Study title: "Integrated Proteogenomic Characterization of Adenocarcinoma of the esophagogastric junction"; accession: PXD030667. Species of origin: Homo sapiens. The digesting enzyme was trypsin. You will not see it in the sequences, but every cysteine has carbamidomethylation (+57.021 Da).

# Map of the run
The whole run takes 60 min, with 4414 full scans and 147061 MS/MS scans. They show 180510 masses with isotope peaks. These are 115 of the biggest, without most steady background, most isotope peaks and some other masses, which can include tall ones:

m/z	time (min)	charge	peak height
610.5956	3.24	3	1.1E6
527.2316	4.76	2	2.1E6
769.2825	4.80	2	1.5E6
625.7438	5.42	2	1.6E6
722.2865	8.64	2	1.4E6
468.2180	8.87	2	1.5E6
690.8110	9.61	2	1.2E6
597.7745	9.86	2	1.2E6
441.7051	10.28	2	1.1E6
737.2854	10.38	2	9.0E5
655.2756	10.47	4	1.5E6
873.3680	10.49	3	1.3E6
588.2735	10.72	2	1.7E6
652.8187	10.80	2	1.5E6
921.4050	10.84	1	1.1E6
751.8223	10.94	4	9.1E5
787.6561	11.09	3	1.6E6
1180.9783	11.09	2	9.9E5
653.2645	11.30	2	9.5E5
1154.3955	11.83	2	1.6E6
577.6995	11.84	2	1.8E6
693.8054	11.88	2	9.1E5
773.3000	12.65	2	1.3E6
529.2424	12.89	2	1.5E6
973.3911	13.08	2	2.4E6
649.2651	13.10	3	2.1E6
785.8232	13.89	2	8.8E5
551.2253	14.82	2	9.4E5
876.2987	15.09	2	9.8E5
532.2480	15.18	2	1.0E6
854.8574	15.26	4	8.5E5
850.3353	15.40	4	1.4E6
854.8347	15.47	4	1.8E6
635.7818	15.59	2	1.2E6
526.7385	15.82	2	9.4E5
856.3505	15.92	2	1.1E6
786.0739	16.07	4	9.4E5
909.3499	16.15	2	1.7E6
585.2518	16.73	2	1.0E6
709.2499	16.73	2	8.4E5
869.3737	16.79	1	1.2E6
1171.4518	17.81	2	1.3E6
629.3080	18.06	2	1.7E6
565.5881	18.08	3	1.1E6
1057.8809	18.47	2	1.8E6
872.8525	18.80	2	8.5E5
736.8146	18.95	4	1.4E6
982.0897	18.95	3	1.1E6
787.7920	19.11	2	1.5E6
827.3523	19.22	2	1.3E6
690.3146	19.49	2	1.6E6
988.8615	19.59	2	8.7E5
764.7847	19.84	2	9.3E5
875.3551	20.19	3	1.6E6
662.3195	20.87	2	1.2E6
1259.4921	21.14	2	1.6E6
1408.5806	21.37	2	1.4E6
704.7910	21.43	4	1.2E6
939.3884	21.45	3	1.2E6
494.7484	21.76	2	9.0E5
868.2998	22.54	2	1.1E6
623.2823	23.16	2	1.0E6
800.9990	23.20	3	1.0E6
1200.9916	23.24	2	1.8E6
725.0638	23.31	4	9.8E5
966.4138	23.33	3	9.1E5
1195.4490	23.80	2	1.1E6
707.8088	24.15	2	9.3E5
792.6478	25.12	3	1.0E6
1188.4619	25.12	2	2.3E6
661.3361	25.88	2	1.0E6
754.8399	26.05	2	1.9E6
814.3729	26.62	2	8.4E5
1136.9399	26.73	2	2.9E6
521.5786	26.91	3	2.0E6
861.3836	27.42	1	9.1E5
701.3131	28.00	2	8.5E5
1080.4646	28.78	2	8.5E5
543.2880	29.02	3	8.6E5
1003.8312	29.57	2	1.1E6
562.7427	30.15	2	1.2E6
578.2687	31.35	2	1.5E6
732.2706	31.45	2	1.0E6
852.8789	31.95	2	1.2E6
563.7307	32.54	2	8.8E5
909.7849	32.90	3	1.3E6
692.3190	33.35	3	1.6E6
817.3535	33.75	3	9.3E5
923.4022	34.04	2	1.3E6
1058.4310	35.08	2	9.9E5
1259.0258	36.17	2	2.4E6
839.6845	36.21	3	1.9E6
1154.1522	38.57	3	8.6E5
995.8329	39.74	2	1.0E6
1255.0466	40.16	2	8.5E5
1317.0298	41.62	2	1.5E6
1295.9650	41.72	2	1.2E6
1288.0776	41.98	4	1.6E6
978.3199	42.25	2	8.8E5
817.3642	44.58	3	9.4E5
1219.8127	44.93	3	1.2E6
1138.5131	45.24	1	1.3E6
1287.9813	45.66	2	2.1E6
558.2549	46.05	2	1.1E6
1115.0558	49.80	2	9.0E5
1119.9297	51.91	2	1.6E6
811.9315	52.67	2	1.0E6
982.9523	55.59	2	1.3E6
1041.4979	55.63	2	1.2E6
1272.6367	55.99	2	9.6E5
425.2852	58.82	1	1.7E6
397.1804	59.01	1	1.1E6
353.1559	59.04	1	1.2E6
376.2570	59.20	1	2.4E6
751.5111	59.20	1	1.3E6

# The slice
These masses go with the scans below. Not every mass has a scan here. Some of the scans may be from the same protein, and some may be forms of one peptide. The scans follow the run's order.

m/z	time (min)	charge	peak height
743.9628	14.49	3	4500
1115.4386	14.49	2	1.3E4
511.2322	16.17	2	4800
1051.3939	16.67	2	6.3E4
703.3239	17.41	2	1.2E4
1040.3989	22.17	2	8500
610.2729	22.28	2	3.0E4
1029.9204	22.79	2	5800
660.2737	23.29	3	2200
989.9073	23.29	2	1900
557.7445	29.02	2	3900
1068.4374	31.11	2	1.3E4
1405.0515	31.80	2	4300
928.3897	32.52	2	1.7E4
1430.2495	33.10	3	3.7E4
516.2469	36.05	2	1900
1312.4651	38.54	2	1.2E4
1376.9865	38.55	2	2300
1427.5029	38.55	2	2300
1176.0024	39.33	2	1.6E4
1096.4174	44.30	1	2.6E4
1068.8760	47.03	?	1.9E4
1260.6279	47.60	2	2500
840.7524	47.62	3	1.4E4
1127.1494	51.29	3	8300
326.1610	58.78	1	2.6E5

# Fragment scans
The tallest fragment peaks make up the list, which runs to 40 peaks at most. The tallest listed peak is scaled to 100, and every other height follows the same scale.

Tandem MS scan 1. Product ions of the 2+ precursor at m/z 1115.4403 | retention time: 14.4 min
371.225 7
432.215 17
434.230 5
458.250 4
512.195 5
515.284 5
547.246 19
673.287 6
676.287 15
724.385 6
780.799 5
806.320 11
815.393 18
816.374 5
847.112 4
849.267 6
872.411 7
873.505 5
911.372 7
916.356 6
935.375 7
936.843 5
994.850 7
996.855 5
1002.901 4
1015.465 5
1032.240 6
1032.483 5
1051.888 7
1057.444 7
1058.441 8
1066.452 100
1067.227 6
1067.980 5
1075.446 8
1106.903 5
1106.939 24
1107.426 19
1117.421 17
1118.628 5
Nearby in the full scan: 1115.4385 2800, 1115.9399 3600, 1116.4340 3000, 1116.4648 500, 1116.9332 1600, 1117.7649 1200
Best hit: KLESGGGGEGGEGT[+79.9663]EEEDGAER, 0.90
Explained peaks: [(432.215, "y4"), (547.246, "y5"), (676.287, "y6"), (994.850, "y20^2"), (371.225, "b3"), (515.284, "b5"), (815.393, "b9"), (872.411, "b10"), (916.356, "y8-H2O"), (780.799, "y16-H3PO4^2"), (1066.452, "precursor-H3PO4^2"), (1106.939, "precursor-NH3^2")]

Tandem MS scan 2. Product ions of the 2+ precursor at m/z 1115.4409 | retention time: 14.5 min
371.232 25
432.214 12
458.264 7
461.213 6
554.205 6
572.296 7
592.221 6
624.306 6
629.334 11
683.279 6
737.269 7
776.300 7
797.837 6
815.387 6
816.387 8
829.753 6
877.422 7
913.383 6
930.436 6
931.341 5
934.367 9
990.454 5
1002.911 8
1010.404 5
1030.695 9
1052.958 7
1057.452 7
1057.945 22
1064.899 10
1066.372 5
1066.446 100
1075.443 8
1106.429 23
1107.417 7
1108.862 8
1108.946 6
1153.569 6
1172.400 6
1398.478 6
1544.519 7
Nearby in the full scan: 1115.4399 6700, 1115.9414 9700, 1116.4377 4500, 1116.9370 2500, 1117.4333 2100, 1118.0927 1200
The same precursor as scan 1 and at about the same time. The peaks in common include that scan's b3, b9 and y4.
Best hit: KLESGGGGEGGEGT[+79.9663]EEEDGAER, 0.90
Explained peaks: [(432.214, "y4"), (934.367, "y8"), (1172.400, "y10"), (1544.519, "y14"), (371.232, "b3"), (458.264, "b4"), (572.296, "b6"), (629.334, "b7"), (815.387, "b9"), (1398.478, "y13-NH3"), (1066.446, "precursor-H3PO4^2"), (1106.429, "precursor-H2O^2")]

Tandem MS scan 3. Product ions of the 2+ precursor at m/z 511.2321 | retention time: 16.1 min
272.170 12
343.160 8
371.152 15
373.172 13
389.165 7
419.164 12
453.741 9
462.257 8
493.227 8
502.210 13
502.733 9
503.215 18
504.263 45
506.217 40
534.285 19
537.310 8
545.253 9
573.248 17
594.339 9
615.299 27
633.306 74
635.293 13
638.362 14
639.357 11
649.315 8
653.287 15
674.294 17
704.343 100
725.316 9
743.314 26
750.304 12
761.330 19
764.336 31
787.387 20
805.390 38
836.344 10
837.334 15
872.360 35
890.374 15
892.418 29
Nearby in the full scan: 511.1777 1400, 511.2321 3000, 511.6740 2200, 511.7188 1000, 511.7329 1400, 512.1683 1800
Best hit: ESTAEKDEL, 0.99
Explained peaks: [(504.263, "y4"), (633.306, "y5"), (704.343, "y6"), (805.390, "y7"), (892.418, "y8"), (389.165, "b4"), (761.330, "b7"), (890.374, "b8"), (615.299, "y5-H2O"), (787.387, "y7-H2O"), (371.152, "b4-H2O"), (743.314, "b7-H2O"), (872.360, "b8-H2O"), (373.172, "EKD internal"), (502.210, "EKDE internal")]

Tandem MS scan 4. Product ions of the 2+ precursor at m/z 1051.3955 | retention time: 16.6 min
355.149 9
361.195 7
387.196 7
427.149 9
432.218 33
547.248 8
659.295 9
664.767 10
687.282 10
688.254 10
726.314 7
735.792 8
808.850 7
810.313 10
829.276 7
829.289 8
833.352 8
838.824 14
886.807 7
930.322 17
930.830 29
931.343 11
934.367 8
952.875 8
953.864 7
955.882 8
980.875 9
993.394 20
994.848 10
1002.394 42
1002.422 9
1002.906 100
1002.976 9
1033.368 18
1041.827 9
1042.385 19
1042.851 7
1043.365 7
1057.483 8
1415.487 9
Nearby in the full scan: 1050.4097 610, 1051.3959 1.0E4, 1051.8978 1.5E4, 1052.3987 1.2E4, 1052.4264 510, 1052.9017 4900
Against scan 1, the neutral mass is about 128.09 Da lighter. Recurring here: scan 1's y4, y5 and y20^2.
Best hit: LESGGGGEGGEGT[+79.9663]EEEDGAER, 0.90
Explained peaks: [(432.218, "y4"), (547.248, "y5"), (934.367, "y8"), (1415.487, "y13"), (886.807, "y18^2"), (930.322, "y19^2"), (994.848, "y20^2"), (687.282, "b8"), (726.314, "b9-H2O"), (659.295, "a8"), (1002.394, "precursor-H3PO4^2"), (1042.385, "precursor-H2O^2"), (930.830, "y19^2 iso1")]

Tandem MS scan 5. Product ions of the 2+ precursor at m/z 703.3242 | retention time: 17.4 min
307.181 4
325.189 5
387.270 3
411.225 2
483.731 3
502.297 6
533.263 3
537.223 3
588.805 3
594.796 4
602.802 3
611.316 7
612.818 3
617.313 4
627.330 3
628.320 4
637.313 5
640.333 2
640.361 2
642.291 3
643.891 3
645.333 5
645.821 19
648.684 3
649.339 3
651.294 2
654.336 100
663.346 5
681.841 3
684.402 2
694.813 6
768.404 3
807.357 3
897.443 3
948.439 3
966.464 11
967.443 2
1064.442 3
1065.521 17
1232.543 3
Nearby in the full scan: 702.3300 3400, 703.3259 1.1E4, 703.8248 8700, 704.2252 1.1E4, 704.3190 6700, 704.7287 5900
Best hit: NKVS[+79.9663]EEHDVLR, 0.99
Explained peaks: [(387.270, "y3"), (502.297, "y4"), (768.404, "y6"), (897.443, "y7"), (1064.442, "y8"), (966.464, "y8-H3PO4"), (483.731, "y8-H3PO4^2"), (1065.521, "y9-H3PO4"), (533.263, "y9-H3PO4^2"), (325.189, "b3-NH3"), (654.336, "precursor-H3PO4^2"), (694.813, "precursor-NH3^2")]

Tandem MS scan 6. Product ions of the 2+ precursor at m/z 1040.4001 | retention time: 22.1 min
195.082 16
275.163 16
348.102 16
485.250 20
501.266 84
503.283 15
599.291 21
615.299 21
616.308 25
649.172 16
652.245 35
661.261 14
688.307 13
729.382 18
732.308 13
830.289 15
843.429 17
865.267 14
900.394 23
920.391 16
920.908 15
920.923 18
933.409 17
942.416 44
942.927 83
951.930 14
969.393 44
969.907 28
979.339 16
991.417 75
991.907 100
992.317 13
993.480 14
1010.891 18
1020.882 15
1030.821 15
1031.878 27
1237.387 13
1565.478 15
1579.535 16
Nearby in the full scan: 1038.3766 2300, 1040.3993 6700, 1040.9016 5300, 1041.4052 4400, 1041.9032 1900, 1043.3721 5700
Best hit: GRTS[+79.9663]S[+79.9663]TNEDEDLNPEQK, 0.25 / GRT[+79.9663]SS[+79.9663]TNEDEDLNPEQK, 0.15 / GRTS[+79.9663]ST[+79.9663]NEDEDLNPEQK, 0.15 / GRTSS[+79.9663]T[+79.9663]NEDEDLNPEQK, 0.10
Explained peaks (top candidate): [(501.266, "y4"), (615.299, "y5"), (843.429, "y7"), (649.172, "b5"), (1237.387, "b10"), (1579.535, "b13"), (652.245, "b6-H3PO4"), (830.289, "b14-NH3^2"), (991.417, "precursor-H3PO4^2"), (1031.878, "precursor-NH3^2")]

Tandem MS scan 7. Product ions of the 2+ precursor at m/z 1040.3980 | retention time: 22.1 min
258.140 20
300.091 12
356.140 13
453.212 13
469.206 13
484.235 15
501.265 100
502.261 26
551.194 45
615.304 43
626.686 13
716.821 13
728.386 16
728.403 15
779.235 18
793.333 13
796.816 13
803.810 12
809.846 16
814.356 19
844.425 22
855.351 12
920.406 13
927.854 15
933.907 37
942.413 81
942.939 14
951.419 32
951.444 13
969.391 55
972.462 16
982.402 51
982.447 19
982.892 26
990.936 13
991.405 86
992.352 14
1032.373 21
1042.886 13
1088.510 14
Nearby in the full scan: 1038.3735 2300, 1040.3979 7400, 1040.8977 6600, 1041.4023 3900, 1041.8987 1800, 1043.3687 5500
Best hit: GRTS[+79.9663]S[+79.9663]TNEDEDLNPEQK, 0.50 / GRT[+79.9663]SS[+79.9663]TNEDEDLNPEQK, 0.20 / GRT[+79.9663]S[+79.9663]STNEDEDLNPEQK, 0.10
Explained peaks (top candidate): [(501.265, "y4"), (615.304, "y5"), (728.386, "y6"), (972.462, "y8"), (258.140, "y2-NH3"), (484.235, "y4-NH3"), (551.194, "b5-H3PO4"), (991.405, "precursor-H3PO4^2"), (469.206, "NPEQ internal")]

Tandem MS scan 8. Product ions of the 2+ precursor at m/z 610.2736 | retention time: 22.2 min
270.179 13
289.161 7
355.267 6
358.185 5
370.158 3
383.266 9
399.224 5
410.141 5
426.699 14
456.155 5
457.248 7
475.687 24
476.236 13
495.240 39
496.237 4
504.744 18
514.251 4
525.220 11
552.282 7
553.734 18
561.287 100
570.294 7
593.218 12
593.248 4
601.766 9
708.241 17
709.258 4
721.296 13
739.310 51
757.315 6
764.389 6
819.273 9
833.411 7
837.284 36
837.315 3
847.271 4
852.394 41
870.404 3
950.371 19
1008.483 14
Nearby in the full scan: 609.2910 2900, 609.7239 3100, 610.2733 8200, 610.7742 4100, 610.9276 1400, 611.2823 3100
Best hit: LGVIEDHS[+79.9663]NR, 0.99
Explained peaks: [(289.161, "y2"), (456.155, "y3"), (593.218, "y4"), (708.241, "y5"), (837.284, "y6"), (950.371, "y7"), (475.687, "y7^2"), (525.220, "y8^2"), (553.734, "y9^2"), (270.179, "b3"), (383.266, "b4"), (764.389, "b7"), (358.185, "y3-H3PO4"), (495.240, "y4-H3PO4"), (739.310, "y6-H3PO4"), (819.273, "y6-H2O"), (370.158, "y6-H3PO4^2"), (410.141, "y6-H2O^2"), (852.394, "y7-H3PO4"), (426.699, "y7-H3PO4^2"), (476.236, "y8-H3PO4^2"), (1008.483, "y9-H3PO4"), (504.744, "y9-H3PO4^2"), (833.411, "b8-H3PO4"), (355.267, "a4"), (561.287, "precursor-H3PO4^2"), (601.766, "precursor-NH3^2"), (399.224, "GVIE internal")]

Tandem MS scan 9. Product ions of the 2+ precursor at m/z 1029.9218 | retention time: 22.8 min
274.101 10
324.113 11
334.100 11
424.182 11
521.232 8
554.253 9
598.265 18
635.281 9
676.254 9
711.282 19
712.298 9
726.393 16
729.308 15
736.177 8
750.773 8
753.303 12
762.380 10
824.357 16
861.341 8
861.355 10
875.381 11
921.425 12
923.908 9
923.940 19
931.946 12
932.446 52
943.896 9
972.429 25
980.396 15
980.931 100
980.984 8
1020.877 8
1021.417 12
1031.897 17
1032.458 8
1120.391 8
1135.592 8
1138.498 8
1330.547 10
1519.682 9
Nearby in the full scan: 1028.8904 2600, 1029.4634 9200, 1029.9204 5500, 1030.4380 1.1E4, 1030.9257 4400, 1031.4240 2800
Best hit: NPETASEPLS[+79.9663]EPES[+79.9663]QRK, 0.85
Explained peaks: [(598.265, "y4"), (824.357, "y6"), (1120.391, "y8"), (1330.547, "y10"), (729.308, "b7"), (726.393, "y6-H3PO4"), (1519.682, "y13-H3PO4"), (875.381, "y15-H3PO4^2"), (923.908, "y16-H3PO4^2"), (324.113, "b3-NH3"), (424.182, "b4-H2O"), (711.282, "b7-H2O"), (921.425, "b9-H2O"), (980.931, "precursor-H3PO4^2"), (1021.417, "precursor-NH3^2")]

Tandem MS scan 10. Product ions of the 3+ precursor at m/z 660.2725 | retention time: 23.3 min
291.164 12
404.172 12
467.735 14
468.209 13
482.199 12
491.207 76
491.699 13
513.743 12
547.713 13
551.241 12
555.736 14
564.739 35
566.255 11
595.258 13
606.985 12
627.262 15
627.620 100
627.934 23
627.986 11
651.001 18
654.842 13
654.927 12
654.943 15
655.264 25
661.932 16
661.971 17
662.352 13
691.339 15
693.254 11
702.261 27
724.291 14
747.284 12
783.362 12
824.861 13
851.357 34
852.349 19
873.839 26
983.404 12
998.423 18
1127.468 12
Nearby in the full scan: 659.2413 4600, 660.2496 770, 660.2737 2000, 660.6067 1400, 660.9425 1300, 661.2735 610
Best hit: KRT[+79.9663]EEQEFCDLNDSK, 0.99
Explained peaks: [(691.339, "y6"), (851.357, "y7"), (998.423, "y8"), (1127.468, "y9"), (595.258, "b4"), (724.291, "b5"), (852.349, "b6"), (491.207, "b7^2"), (564.739, "b8^2"), (702.261, "b10^2"), (482.199, "b7-H2O^2"), (555.736, "b8-H2O^2"), (693.254, "b10-H2O^2"), (627.620, "precursor-H3PO4^3")]

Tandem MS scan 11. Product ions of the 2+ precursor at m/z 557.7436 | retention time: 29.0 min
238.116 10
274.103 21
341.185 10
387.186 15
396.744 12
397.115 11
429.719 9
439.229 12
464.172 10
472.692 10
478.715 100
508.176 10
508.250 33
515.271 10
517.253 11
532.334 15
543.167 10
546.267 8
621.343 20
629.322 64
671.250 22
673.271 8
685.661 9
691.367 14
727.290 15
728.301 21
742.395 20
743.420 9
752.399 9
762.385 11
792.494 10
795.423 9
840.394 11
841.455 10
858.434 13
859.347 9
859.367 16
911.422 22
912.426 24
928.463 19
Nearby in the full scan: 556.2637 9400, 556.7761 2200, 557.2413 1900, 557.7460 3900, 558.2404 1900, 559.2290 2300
Best hit: SDALNS[+79.9663]AIDK via the M+1 peak, 0.80
Explained peaks: [(911.422, "y8"), (274.103, "b3"), (387.186, "b4"), (629.322, "y6-H3PO4"), (912.426, "y8 iso1")]

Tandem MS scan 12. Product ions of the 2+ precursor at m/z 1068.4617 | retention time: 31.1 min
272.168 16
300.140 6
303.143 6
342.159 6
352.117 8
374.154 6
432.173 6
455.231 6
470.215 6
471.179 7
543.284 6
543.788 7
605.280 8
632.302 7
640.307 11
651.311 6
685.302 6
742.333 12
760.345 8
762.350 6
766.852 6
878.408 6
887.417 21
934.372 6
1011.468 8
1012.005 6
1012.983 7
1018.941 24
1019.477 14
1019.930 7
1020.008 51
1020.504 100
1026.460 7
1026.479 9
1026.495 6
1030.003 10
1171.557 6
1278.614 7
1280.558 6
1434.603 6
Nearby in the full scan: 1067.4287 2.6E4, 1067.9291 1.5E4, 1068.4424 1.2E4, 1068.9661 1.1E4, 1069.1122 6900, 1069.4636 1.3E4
Best hit: ASLSQTDGPPAGS[+79.9663]PGQDSDLR, 0.60
Explained peaks: [(605.280, "y5"), (887.417, "y8"), (760.345, "b8"), (1278.614, "y13-H3PO4"), (685.302, "b7-H2O"), (742.333, "b8-H2O"), (1019.477, "precursor-H3PO4^2")]

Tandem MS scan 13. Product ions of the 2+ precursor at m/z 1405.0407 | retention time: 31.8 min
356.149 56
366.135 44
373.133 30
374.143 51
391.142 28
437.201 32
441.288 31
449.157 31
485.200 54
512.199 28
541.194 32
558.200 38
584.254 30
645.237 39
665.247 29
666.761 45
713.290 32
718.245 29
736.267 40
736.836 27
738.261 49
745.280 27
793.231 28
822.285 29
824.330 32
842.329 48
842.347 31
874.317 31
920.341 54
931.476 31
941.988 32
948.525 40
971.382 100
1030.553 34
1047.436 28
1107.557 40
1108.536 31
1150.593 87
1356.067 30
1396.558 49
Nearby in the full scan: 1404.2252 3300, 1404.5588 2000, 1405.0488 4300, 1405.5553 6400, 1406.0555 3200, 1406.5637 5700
Best hit: VEEEPEEEPEETAEDTTEDTEQDE, 0.90
Explained peaks: [(391.142, "y3"), (736.267, "y6"), (584.254, "b5"), (713.290, "b6"), (842.347, "b7"), (971.382, "b8"), (373.133, "y3-H2O"), (718.245, "y6-H2O"), (824.330, "b7-H2O")]

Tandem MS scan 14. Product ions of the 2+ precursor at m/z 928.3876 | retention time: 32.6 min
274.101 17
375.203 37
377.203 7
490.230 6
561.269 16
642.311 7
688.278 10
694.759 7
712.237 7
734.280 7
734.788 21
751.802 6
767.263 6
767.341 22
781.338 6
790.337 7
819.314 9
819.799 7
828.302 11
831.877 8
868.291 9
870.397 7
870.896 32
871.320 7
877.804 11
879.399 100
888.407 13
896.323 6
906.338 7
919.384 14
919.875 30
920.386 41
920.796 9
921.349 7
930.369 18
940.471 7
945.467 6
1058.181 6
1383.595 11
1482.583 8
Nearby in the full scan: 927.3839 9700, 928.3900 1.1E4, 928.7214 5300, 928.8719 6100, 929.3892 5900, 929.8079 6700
Best hit: RPAS[+79.9663]MGSEGLGGDADPMK, 0.50 / RPASMGS[+79.9663]EGLGGDADPMK, 0.40
Explained peaks (top candidate): [(375.203, "y3"), (490.230, "y4"), (561.269, "y5"), (790.337, "y8"), (896.323, "b8"), (1383.595, "b15-H3PO4"), (879.399, "precursor-H3PO4^2"), (919.384, "precursor-H2O^2"), (919.875, "precursor-NH3^2"), (274.101, "GSE internal")]

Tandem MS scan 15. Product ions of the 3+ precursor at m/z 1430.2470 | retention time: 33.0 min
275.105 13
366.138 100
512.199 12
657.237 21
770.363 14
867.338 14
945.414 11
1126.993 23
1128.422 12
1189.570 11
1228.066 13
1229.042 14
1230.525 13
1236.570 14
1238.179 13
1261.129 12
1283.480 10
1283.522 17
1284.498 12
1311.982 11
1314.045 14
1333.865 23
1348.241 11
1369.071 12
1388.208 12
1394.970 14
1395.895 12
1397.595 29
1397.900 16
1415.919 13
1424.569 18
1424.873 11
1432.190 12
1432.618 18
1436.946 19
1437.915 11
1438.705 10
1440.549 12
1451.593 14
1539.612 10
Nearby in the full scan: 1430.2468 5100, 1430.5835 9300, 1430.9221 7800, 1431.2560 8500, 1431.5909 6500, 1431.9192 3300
Best hit: no reliable match

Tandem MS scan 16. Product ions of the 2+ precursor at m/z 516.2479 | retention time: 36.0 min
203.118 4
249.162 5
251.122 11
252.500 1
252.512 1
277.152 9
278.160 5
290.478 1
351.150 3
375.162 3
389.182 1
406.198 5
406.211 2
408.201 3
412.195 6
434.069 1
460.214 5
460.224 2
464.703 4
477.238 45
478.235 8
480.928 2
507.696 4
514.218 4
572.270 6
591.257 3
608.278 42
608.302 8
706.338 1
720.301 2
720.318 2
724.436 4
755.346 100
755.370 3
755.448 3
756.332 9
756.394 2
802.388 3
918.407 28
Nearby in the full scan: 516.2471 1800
Best hit: IYFMAGSSR, 0.98
Explained peaks: [(406.198, "y4"), (477.238, "y5"), (608.278, "y6"), (755.346, "y7"), (918.407, "y8"), (277.152, "b2"), (460.214, "y5-NH3"), (591.257, "y6-NH3"), (406.211, "b3-H2O")]

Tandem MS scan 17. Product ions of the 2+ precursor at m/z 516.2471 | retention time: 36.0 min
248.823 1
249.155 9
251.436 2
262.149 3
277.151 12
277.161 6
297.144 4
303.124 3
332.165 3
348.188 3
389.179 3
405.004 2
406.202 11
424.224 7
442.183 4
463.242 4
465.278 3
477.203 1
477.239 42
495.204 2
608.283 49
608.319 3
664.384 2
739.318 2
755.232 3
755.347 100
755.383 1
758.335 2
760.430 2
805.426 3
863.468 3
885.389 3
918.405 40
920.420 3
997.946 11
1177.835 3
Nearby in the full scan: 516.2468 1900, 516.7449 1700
Same precursor as scan 16 and at about the same time. The peaks in common include scan 16's b2, y4, y5, y6, y7 and y8.
Best hit: IYFMAGSSR, 0.95
Explained peaks: [(262.149, "y2"), (406.202, "y4"), (477.239, "y5"), (608.283, "y6"), (755.347, "y7"), (918.405, "y8"), (277.151, "b2"), (424.224, "b3"), (389.179, "y4-NH3"), (249.155, "a2")]

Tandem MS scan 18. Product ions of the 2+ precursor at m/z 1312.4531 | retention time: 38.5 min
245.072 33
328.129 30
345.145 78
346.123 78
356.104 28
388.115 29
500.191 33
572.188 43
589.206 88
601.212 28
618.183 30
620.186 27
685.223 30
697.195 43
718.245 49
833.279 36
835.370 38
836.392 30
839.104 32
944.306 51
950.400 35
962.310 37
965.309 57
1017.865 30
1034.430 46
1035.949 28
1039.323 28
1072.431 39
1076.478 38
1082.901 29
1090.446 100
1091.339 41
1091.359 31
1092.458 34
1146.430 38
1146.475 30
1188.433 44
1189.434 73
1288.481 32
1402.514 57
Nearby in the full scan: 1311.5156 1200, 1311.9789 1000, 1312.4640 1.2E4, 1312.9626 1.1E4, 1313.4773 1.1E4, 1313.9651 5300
Best hit: DTEQDEDEEMDVGTDEEEET[+79.9663]AK, 0.70 / DTEQDEDEEMDVGT[+79.9663]DEEEETAK, 0.20
Explained peaks (top candidate): [(1188.433, "y10"), (1402.514, "y12"), (346.123, "b3"), (589.206, "b5"), (718.245, "b6"), (833.279, "b7"), (962.310, "b8"), (1091.359, "b9"), (1090.446, "y10-H3PO4"), (572.188, "b5-NH3"), (944.306, "b8-H2O")]

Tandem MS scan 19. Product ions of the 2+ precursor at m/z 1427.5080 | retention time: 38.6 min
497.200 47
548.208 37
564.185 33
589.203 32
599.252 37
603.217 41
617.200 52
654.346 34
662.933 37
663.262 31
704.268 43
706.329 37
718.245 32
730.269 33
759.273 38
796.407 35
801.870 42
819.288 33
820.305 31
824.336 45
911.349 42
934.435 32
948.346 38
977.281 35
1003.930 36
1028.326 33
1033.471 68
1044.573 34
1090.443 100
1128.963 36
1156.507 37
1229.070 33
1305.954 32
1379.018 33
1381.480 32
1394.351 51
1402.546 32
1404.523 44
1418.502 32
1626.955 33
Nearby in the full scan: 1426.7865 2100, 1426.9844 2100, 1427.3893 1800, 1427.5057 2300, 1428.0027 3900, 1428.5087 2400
Best hit: TEDTEQDEDEEMDVGT[+79.9663]DEEEETAK, 0.75
Explained peaks: [(706.329, "y6"), (1402.546, "y12"), (704.268, "b6"), (819.288, "b7"), (948.346, "b8"), (1090.443, "y10-H3PO4"), (1418.502, "precursor-H2O^2")]

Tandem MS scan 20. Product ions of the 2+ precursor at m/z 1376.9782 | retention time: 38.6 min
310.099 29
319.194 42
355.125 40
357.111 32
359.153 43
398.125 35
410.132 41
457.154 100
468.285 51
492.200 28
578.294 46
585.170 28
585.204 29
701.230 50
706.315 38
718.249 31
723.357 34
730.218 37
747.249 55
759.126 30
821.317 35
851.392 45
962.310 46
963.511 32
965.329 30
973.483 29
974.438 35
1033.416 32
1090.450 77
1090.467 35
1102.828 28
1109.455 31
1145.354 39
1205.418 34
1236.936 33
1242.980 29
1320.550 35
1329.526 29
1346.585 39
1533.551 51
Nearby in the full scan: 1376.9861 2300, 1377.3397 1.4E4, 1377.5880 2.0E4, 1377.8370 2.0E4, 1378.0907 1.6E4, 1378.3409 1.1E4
Best hit: EDTEQDEDEEMDVGT[+79.9663]DEEEETAK, 0.90
Explained peaks: [(319.194, "y3"), (706.315, "y6"), (1533.551, "y13"), (718.249, "b6"), (962.310, "b8"), (1033.416, "y9-H3PO4"), (1090.450, "y10-H3PO4"), (457.154, "b4-H2O"), (585.204, "b5-H2O"), (359.153, "TEQ internal")]

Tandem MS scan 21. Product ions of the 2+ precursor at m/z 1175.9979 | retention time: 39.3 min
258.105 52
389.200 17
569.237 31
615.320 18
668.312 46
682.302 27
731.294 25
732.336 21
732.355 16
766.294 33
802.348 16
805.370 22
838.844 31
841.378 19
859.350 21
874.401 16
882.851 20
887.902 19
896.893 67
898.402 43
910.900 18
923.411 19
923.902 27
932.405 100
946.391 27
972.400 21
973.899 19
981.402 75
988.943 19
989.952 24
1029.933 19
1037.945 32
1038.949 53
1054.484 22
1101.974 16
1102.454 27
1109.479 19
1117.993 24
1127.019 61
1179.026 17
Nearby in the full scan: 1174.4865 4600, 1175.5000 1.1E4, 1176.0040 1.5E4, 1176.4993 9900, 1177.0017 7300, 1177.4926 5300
Best hit: unidentified

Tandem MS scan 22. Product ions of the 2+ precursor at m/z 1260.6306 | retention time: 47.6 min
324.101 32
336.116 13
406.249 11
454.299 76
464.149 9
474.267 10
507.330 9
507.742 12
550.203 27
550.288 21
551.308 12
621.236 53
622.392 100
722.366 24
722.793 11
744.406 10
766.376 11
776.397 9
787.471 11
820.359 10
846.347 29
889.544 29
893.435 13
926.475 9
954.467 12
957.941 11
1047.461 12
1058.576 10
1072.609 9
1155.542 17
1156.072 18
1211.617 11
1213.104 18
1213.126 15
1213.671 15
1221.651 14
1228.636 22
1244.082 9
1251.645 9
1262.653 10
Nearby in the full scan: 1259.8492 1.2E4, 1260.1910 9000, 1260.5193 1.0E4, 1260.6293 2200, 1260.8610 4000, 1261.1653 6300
Best hit: RS[+79.9663]PEAPQPVIAM[+15.9949]EEPAVPAPLPK, 0.90
Explained peaks: [(454.299, "y4"), (622.392, "y6"), (889.544, "y9"), (324.101, "b2"), (550.203, "b4"), (621.236, "b5"), (846.347, "b7"), (1155.542, "b10"), (1211.617, "precursor-H3PO4^2"), (1251.645, "precursor-H2O^2")]

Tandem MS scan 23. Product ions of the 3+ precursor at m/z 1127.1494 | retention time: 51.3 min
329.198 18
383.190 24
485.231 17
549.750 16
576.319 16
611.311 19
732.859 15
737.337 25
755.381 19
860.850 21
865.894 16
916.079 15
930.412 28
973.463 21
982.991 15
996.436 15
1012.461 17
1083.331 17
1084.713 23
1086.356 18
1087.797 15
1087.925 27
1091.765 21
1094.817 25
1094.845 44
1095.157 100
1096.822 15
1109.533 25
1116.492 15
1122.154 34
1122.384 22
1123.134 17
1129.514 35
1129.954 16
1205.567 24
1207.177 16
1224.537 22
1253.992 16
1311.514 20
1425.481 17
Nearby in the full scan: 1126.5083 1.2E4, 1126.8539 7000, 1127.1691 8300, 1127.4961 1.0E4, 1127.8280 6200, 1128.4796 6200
Best hit: unidentified

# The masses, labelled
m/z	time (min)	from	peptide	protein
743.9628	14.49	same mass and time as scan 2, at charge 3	KLESGGGGEGGEGT[+79.9663]EEEDGAER	PRMT6
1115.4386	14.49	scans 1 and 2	KLESGGGGEGGEGT[+79.9663]EEEDGAER	PRMT6
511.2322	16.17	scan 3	ESTAEKDEL	HSP90B1 (or a close relative)
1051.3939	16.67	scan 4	LESGGGGEGGEGT[+79.9663]EEEDGAER	PRMT6
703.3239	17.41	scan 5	NKVS[+79.9663]EEHDVLR	HCLS1
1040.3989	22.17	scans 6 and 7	GRTS[+79.9663]S[+79.9663]TNEDEDLNPEQK (only a guess)	TCF12, if the peptide is right
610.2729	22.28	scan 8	LGVIEDHS[+79.9663]NR	HSP90B1 (or a close relative)
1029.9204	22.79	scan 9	NPETASEPLS[+79.9663]EPES[+79.9663]QRK	MIGA2
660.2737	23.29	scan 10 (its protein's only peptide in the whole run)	KRT[+79.9663]EEQEFCDLNDSK	DTWD1 (rests on one peptide)
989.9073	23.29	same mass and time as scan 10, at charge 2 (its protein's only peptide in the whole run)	KRT[+79.9663]EEQEFCDLNDSK	DTWD1 (rests on one peptide)
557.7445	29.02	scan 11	SDALNS[+79.9663]AIDK via the M+1 peak (uncertain)	CTNNA1, if the peptide is right
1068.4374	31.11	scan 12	ASLSQTDGPPAGS[+79.9663]PGQDSDLR (uncertain)	CDC42BPG, if the peptide is right
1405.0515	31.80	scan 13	VEEEPEEEPEETAEDTTEDTEQDE	HSP90B1
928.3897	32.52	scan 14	RPAS[+79.9663]MGSEGLGGDADPMK (site uncertain)	CDC42BPG
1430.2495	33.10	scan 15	unassigned	-
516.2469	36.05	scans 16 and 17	IYFMAGSSR	HSP90B1
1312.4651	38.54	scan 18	DTEQDEDEEMDVGTDEEEET[+79.9663]AK (site uncertain)	HSP90B1
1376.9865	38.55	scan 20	EDTEQDEDEEMDVGT[+79.9663]DEEEETAK	HSP90B1
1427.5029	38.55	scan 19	TEDTEQDEDEEMDVGT[+79.9663]DEEEETAK (uncertain)	HSP90B1, if the peptide is right
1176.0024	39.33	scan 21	unassigned	-
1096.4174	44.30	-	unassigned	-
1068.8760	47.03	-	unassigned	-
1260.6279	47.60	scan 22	RS[+79.9663]PEAPQPVIAM[+15.9949]EEPAVPAPLPK	HCLS1
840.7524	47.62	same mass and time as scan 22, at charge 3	RS[+79.9663]PEAPQPVIAM[+15.9949]EEPAVPAPLPK	HCLS1
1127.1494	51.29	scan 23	unassigned	-
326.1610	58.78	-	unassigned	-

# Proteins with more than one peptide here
- Scans 1, 2 and 4: 2 peptides of Protein arginine N-methyltransferase 6 (PRMT6, Q96LA8). These scans cover residues 8-29 of its 375 residues.
- Scans 3, 8, 13, 16, 17, 18 and 20: 6 peptides of Endoplasmin (HSP90B1, P14625). These scans cover residues 494-503, 538-546 and 755-803 of its 803 residues. 2 of the peptides could also come from a close relative. Scan 19 may belong here too.
- Scans 5 and 22: 2 peptides of Hematopoietic lineage cell-specific protein (HCLS1, P14317). These scans cover residues 59-69 and 274-296 of its 486 residues.